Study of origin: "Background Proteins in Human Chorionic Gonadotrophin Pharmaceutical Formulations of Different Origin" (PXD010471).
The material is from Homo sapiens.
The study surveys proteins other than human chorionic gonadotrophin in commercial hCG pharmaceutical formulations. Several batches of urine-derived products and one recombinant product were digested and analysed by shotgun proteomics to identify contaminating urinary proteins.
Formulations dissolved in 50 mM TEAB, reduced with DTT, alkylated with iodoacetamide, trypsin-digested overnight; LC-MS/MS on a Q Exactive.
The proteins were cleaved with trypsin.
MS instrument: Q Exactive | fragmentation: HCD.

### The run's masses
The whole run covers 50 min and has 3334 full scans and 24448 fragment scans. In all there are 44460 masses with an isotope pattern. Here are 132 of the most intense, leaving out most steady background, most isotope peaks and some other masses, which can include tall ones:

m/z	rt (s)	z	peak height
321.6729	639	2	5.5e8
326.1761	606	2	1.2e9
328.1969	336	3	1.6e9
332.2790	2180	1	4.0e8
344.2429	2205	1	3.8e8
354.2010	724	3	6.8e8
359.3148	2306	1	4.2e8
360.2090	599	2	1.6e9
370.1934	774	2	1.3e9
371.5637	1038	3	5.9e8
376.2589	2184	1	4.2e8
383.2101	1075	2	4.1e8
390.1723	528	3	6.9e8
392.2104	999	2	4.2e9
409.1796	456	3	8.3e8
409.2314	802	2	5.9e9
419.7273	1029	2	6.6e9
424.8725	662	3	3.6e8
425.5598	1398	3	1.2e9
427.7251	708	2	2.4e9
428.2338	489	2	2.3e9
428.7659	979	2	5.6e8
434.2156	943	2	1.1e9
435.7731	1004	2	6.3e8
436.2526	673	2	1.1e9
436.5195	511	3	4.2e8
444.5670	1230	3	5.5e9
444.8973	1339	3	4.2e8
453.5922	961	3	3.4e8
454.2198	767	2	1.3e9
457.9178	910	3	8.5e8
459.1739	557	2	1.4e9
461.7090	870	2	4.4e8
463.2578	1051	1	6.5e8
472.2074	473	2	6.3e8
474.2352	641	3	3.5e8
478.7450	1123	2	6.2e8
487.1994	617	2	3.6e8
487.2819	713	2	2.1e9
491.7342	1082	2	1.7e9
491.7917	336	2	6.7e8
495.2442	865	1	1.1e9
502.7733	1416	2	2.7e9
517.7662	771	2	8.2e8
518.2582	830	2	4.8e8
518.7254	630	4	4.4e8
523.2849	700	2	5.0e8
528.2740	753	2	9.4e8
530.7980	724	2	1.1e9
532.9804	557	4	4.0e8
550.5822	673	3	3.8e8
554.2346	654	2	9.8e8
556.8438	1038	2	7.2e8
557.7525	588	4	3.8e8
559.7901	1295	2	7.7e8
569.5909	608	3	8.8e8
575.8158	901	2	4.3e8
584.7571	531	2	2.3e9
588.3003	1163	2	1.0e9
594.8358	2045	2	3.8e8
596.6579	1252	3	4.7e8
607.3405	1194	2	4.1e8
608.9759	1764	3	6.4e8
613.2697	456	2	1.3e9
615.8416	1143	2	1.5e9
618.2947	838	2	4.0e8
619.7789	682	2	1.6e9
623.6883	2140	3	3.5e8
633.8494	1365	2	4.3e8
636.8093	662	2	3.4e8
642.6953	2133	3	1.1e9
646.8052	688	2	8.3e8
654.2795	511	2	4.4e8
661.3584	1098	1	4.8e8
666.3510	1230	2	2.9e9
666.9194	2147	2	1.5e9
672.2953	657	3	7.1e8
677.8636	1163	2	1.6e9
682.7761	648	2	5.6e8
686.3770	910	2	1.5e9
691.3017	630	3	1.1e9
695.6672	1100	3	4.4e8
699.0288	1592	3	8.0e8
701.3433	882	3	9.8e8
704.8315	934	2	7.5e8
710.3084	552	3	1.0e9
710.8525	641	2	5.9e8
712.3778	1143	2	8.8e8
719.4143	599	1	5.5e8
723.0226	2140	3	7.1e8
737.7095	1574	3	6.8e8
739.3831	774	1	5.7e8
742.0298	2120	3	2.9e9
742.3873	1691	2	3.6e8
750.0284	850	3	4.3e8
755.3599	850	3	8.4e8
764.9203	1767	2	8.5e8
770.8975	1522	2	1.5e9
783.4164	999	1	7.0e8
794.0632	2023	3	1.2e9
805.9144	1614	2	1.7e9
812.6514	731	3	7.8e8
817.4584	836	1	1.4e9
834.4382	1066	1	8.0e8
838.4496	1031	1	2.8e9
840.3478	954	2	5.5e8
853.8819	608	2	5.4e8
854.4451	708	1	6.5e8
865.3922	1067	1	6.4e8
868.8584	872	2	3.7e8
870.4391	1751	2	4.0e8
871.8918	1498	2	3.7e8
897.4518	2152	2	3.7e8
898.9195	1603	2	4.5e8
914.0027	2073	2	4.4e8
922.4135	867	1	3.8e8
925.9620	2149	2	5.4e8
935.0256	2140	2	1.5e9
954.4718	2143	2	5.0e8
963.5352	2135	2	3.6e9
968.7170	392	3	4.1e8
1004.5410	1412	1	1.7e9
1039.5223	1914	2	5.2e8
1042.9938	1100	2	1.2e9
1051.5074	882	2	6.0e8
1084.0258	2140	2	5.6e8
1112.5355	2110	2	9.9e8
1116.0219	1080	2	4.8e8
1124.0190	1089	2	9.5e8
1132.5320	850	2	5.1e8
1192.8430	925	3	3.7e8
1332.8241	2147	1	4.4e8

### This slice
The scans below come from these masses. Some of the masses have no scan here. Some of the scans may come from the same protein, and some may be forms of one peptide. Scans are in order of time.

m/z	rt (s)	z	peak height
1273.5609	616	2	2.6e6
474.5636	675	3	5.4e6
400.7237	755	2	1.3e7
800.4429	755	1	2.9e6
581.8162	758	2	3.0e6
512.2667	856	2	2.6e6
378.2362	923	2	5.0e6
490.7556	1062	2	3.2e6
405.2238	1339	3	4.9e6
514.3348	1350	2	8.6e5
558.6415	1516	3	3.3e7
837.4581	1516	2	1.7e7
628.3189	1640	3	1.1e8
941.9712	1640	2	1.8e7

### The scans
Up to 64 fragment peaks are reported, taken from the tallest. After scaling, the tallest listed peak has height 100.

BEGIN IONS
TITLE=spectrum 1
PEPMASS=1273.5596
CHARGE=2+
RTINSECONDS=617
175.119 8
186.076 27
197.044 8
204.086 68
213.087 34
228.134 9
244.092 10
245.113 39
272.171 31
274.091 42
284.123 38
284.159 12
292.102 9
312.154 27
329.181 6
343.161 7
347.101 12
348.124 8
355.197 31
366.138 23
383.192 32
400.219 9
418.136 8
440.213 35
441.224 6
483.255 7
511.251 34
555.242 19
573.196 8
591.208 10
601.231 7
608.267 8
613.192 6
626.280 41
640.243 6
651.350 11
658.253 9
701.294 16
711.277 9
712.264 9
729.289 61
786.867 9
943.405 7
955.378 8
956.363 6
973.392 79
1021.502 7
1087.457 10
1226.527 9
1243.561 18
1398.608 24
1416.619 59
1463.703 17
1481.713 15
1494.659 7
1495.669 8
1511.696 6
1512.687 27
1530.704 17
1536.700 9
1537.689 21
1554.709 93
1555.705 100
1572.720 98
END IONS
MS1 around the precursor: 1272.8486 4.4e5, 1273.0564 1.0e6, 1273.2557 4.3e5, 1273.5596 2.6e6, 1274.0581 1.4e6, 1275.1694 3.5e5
Plausible peptides: not identified

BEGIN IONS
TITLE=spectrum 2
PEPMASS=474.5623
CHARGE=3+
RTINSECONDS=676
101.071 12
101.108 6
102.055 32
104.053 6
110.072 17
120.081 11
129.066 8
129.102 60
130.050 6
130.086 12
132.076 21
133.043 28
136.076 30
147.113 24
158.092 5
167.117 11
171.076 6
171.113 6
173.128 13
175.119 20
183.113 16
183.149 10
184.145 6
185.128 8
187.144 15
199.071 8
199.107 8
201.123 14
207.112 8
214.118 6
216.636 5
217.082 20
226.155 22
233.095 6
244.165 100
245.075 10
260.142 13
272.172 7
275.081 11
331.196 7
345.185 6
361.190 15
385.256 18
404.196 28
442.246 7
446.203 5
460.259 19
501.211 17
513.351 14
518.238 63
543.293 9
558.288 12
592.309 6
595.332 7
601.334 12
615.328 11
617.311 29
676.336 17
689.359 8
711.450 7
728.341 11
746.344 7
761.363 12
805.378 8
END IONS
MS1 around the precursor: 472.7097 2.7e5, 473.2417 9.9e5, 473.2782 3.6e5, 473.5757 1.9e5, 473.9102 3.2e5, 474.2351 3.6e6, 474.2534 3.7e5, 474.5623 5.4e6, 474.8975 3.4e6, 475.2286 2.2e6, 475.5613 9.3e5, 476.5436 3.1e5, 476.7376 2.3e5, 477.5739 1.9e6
Plausible peptides: {"KMTVTDQ(+0.98)VNC(+57.02)PK": "very high"}
From: Apolipoprotein D (APOD, P05090)
Fragment ions:
mz,ion
244.165,y2
518.238,y4
129.102,y1-H2O
617.311,y5
133.043,immonium C(cam)
404.196,y3
147.113,y1
226.155,y2-H2O
460.259,b4
501.211,y4-NH3
676.336,b6
361.190,b3
260.142,b2
130.086,y1-NH3
543.293,b5-H2O
805.378,b7
746.344,y6
442.246,b4-H2O
101.108,a1
104.053,immonium M

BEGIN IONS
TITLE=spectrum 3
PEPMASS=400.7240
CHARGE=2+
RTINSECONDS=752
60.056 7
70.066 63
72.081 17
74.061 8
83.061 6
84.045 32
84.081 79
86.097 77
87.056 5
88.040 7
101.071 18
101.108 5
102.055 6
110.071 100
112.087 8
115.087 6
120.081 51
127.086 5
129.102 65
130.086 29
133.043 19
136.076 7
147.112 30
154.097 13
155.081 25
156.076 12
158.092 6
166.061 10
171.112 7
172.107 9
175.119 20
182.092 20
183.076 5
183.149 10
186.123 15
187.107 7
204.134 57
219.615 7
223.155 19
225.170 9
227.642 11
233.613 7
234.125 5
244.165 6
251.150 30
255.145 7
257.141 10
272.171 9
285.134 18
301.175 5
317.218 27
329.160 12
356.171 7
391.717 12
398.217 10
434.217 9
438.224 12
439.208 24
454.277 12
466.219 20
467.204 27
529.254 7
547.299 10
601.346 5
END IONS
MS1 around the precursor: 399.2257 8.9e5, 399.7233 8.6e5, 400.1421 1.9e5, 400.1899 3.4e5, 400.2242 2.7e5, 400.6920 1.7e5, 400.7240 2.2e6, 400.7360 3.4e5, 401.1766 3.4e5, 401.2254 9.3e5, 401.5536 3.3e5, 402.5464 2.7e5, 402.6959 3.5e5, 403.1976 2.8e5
Plausible peptides: {"QAFHLGK": "very high"}
From: Apolipoprotein D (APOD, P05090)
Fragment ions:
mz,ion
110.071,immonium H
84.081,immonium K-NH3
86.097,immonium L/I
129.102,y1-H2O
204.134,y2
120.081,immonium F
84.045,immonium Q-NH3
147.112,y1
251.150,HL internal
130.086,y1-NH3
317.218,y3
467.204,b4-NH3
466.219,b4-H2O
182.092,b2-H2O
223.155,HL-CO internal
285.134,FH internal
101.071,a1
186.123,y2-H2O
329.160,b3-H2O
454.277,y4
391.717,precursor-H2O(2+)
227.642,y4(2+)
257.141,FH-CO internal
398.217,FHL internal
172.107,a2
171.112,LG internal
187.107,y2-NH3
356.171,AFH internal
233.613,b4-H2O(2+)
101.108,immonium K
183.076,b2-NH3
601.346,y5
301.175,y5(2+)

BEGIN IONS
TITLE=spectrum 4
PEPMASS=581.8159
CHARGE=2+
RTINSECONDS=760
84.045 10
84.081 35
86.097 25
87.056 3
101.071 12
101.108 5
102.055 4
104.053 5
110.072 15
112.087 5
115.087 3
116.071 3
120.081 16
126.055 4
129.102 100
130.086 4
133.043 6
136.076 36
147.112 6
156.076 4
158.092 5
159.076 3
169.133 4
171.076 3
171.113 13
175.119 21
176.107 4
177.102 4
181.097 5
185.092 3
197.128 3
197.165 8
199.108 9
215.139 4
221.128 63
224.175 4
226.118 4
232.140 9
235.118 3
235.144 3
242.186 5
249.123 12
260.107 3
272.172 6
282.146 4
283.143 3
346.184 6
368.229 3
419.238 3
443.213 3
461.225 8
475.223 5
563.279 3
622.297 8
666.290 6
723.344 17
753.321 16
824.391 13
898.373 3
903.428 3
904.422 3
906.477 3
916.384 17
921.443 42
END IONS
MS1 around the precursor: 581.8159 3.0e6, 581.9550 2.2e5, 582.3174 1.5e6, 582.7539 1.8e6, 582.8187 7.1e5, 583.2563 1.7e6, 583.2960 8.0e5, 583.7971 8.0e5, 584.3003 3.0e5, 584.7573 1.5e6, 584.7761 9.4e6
Plausible peptides: {"KIPTTFENGR": "very high"}
From: Apolipoprotein D (APOD, P05090)
Fragment ions:
mz,ion
921.443,y8
84.081,immonium K-NH3
86.097,immonium L/I
175.119,y1
723.344,y6
120.081,immonium F
824.391,y7
84.045,immonium E-H2O
232.140,y2
461.225,y8(2+)
622.297,y5
346.184,y3
475.223,y4
112.087,immonium R-NH3
242.186,b2
158.092,y1-NH3
101.108,a1
102.055,immonium E
224.175,b2-H2O
904.422,y8-NH3
903.428,y8-H2O
87.056,immonium N

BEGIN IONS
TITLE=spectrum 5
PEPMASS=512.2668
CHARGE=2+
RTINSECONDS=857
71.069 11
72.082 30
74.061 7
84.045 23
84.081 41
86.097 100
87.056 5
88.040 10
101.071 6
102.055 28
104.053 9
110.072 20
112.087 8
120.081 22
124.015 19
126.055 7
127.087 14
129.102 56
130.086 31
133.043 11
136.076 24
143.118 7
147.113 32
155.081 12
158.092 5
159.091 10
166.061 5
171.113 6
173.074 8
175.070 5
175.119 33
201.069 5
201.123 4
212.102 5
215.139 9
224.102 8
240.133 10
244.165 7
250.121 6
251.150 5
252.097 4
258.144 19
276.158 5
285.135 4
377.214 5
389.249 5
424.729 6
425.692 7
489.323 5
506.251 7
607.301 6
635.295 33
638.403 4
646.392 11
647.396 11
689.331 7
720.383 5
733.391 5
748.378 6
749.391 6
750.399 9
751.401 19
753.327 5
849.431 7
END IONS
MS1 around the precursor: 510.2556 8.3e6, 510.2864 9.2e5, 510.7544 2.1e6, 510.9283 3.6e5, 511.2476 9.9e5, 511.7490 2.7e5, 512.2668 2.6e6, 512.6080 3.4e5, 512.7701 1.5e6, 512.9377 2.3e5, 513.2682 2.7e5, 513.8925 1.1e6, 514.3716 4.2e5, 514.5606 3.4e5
Plausible peptides: {"RWYEIEK": "high"}
From: Apolipoprotein D (APOD, P05090)
Fragment ions:
mz,ion
86.097,immonium L/I
129.102,y1-H2O
84.081,immonium K-NH3
635.295,b4
147.113,y1
130.086,y1-NH3
102.055,immonium E
136.076,immonium Y
84.045,immonium E-H2O
258.144,y2-H2O
159.091,immonium W
112.087,immonium R-NH3
506.251,b3
748.378,b5
607.301,a4
720.383,a5
276.158,y2

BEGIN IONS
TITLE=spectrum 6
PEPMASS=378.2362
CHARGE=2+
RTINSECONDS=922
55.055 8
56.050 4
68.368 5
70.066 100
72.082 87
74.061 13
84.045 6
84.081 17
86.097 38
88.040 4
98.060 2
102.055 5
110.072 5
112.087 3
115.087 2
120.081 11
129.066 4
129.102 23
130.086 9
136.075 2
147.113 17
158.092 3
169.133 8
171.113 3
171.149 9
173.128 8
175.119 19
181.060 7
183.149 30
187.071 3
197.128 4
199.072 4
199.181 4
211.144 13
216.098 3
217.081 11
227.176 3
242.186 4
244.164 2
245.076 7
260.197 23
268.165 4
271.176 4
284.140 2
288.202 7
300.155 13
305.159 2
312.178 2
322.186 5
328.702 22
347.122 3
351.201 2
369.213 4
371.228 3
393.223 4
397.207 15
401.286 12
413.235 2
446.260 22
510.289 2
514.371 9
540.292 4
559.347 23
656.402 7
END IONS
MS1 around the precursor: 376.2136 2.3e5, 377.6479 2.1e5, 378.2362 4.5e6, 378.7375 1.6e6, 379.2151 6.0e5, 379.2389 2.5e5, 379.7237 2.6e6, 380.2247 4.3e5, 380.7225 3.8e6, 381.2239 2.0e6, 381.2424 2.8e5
Plausible peptides: {"VPLGELK": "very high"}
From: Pro-epidermal growth factor (EGF, P01133)
Fragment ions:
mz,ion
70.066,immonium P
72.082,immonium V
86.097,immonium L/I
183.149,PL-CO internal
260.197,y2
129.102,y1-H2O
559.347,y5
328.702,y6(2+)
446.260,y4
147.113,y1
84.081,immonium K-NH3
397.207,PLGE internal
300.155,LGE internal
211.144,PL internal
130.086,y1-NH3
169.133,a2
656.402,y6
84.045,immonium E-H2O
102.055,immonium E
197.128,b2
268.165,PLG internal
242.186,y2-H2O
171.113,LG internal
187.071,GE internal
371.228,y3-H2O
510.289,PLGEL internal

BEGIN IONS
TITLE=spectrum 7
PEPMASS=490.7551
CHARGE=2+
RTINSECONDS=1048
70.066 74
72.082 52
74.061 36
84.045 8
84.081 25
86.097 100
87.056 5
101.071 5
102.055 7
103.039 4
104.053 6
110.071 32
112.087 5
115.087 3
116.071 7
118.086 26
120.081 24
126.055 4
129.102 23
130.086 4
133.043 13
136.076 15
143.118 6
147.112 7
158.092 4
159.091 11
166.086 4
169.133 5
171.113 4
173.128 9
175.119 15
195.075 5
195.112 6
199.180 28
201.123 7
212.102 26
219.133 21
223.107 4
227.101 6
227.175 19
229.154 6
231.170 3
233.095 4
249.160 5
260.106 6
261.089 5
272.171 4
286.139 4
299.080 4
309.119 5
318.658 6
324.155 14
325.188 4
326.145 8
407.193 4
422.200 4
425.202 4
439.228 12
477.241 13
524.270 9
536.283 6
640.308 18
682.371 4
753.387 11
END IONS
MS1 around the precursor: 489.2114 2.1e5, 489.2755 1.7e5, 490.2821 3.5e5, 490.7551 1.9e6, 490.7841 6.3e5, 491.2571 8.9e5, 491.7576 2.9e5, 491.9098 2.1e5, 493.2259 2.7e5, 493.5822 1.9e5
Plausible peptides: {"NPNLPPETV": "very high"}
From: Apolipoprotein D (APOD, P05090)
Fragment ions:
mz,ion
86.097,immonium L/I
70.066,immonium P
72.082,immonium V
74.061,immonium T
212.102,b2
118.086,y1
219.133,y2
324.155,PPE internal
439.228,b4
524.270,y5-H2O
84.045,immonium E-H2O
326.145,b3
201.123,y2-H2O
102.055,immonium E
536.283,b5
227.101,PE internal
195.112,PP internal
309.119,b3-NH3
87.056,a1
195.075,b2-NH3
422.200,b4-NH3
325.188,PNL internal
425.202,PPET internal

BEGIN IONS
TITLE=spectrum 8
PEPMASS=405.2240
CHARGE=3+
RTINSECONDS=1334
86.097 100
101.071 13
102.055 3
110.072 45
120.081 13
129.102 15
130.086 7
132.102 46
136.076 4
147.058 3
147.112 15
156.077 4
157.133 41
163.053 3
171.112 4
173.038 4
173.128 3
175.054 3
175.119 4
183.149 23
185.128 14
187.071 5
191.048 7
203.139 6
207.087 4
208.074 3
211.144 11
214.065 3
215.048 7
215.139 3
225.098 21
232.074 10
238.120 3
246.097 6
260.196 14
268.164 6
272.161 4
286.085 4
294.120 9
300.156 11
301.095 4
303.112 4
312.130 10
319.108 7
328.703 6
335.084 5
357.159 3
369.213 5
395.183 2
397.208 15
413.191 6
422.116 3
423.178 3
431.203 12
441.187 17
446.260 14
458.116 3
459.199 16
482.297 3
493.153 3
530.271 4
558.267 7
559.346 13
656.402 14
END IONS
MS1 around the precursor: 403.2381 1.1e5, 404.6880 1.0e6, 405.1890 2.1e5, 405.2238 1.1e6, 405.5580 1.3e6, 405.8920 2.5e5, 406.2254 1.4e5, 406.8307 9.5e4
Relative to scan 6, this peptide measures about 458.19 Da heavier. Shared peaks include that scan's y1, y2, y4, y5, y6 and y6(2+).
Plausible peptides: {"HSSFVPLGELK": "very high"}
From: Pro-epidermal growth factor (EGF, P01133)
Fragment ions:
mz,ion
86.097,immonium L/I
110.072,immonium H
183.149,PL-CO internal
225.098,b2
441.187,b4-H2O
459.199,b4
147.112,y1
129.102,y1-H2O
397.208,PLGE internal
656.402,y6
260.196,y2
446.260,y4
559.346,y5
120.081,immonium F
431.203,a4
300.156,LGE internal
211.144,PL internal
312.130,b3
294.120,b3-H2O
130.086,y1-NH3
558.267,b5
328.703,y6(2+)
268.164,PLG internal
187.071,GE internal
207.087,b2-H2O
171.112,LG internal
530.271,a5
102.055,immonium E

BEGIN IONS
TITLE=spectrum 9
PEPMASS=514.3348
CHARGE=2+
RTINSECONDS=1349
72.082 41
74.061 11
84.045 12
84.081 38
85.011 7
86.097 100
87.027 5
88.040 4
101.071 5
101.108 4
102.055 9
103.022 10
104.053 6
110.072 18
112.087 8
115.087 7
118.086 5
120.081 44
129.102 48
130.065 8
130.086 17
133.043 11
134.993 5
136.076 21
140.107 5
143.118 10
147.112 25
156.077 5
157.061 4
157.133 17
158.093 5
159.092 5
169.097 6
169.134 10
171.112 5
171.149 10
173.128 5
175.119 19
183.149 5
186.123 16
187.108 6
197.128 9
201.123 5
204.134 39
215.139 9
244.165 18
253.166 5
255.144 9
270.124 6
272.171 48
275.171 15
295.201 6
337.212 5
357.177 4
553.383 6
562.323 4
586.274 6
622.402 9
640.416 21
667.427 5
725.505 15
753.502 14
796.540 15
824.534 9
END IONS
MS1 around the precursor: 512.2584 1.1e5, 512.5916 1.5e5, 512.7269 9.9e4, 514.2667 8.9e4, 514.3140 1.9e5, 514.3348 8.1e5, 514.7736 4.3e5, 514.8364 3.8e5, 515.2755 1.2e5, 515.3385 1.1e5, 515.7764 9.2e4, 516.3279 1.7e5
Plausible peptides: {"RLLGLSLAGK": "very high"}
From: Lymphatic vessel endothelial hyaluronic acid receptor 1 (LYVE1, Q9Y5Y7)
Fragment ions:
mz,ion
86.097,immonium L/I
129.102,y1-H2O
204.134,y2
84.081,immonium K-NH3
147.112,y1
640.416,b6
130.086,y1-NH3
186.123,y2-H2O
725.505,a7
275.171,y3
796.540,a8
753.502,b7
824.534,b8
622.402,b6-H2O
112.087,immonium R-NH3
553.383,b5
187.108,y2-NH3
253.166,b2-NH3
101.108,immonium K

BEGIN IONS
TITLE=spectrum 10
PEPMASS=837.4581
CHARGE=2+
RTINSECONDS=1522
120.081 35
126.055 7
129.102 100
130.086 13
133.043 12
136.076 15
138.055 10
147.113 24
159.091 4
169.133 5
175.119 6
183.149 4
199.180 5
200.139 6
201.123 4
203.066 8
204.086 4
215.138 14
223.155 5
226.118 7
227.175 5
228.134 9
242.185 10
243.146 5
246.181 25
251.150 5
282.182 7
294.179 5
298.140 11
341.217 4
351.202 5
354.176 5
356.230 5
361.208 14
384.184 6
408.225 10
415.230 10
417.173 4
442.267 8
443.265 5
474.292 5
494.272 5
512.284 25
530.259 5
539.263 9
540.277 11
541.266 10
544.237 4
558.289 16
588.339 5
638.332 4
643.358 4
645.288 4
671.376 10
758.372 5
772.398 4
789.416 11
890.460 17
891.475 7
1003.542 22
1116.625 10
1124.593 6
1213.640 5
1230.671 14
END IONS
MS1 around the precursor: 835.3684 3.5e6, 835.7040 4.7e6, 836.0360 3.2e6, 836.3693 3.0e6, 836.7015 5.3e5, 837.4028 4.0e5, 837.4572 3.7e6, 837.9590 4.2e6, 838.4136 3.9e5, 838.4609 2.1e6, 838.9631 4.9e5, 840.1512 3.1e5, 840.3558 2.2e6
Plausible peptides: {"DSLKNILTSNNIDVK": "very high"}
From: Apolipoprotein D (APOD, P05090)
Fragment ions:
mz,ion
129.102,y1-H2O
246.181,y2
147.113,y1
1003.542,y9
890.460,y8
558.289,b5
361.208,y3
1230.671,y11
130.086,y1-NH3
540.277,b5-H2O
789.416,y7
298.140,b3-H2O
671.376,b6
1116.625,y10
541.266,b5-NH3
203.066,b2
442.267,NILT internal
474.292,y4
1213.640,y11-NH3
356.230,LKN internal
443.265,SLKN internal
588.339,y5
341.217,NIL internal
417.173,TSNN internal

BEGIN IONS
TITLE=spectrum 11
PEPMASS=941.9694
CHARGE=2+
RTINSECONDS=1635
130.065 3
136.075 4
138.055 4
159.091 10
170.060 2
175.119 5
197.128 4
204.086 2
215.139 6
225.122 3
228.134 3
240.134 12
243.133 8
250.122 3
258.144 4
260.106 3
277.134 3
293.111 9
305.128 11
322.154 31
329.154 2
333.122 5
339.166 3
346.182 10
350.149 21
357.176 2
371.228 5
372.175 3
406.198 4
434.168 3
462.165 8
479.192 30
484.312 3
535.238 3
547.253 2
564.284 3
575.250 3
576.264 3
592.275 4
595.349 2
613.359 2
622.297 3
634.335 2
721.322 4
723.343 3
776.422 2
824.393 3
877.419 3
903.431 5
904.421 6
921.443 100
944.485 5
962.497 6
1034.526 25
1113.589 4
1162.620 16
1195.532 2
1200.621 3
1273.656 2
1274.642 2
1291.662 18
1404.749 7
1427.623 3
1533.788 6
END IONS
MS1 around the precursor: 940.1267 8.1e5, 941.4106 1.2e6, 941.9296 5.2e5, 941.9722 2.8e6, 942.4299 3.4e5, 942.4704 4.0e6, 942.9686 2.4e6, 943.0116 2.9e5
Compared with scan 4, the neutral mass is about 720.31 Da heavier. Recurring here: that scan's y1, y3, y5, y6, y7 and y8. Moved by the same mass: that scan's b2 to 962.497 (b7 here).
Plausible peptides: {"WYEIEKIPTTFENGR": "very high"}
From: Apolipoprotein D (APOD, P05090)
Fragment ions:
mz,ion
921.443,y8
322.154,a2
479.192,b3
1034.526,y9
350.149,b2
1291.662,y11
1162.620,y10
240.134,EK-H2O internal
346.182,y3
159.091,immonium W
293.111,YE internal
243.133,EI internal
1404.749,y12
215.139,EI-CO internal
904.421,y8-NH3
962.497,b7
1533.788,y13
175.119,y1
944.485,b7-H2O
371.228,IEK internal
903.431,y8-H2O
592.275,b4
258.144,EK internal
136.075,immonium Y
406.198,YEI internal
721.322,b5
372.175,EIE internal
824.393,y7
535.238,YEIE internal
723.343,y6
225.122,EI-H2O internal
622.297,y5
576.264,PTTFE internal
564.284,a4
484.312,IEKI internal
1274.642,y11-NH3
1273.656,y11-H2O
329.154,y3-NH3

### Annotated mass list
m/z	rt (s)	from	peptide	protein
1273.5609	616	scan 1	unassigned	-
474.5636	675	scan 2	KMTVTDQ(+0.98)VNC(+57.02)PK	APOD
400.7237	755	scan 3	QAFHLGK	APOD
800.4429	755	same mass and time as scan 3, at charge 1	QAFHLGK	APOD
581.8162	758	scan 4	KIPTTFENGR	APOD
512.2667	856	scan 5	RWYEIEK	APOD
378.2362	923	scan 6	VPLGELK	EGF
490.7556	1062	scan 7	NPNLPPETV	APOD
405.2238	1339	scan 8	HSSFVPLGELK	EGF
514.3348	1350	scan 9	RLLGLSLAGK	LYVE1
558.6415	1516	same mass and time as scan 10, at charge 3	DSLKNILTSNNIDVK	APOD
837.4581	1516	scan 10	DSLKNILTSNNIDVK	APOD
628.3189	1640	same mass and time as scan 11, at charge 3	WYEIEKIPTTFENGR	APOD
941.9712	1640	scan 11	WYEIEKIPTTFENGR	APOD

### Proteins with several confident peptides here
- Scans 2, 3, 4, 5, 7, 10 and 11: 7 peptides of Apolipoprotein D (APOD, P05090). These scans cover residues 21-27, 45-60 and 152-187 of its 189 residues.
- Scans 6 and 8: 2 peptides of Pro-epidermal growth factor (EGF, P01133). These scans cover residues 286-296 of its 1207 residues.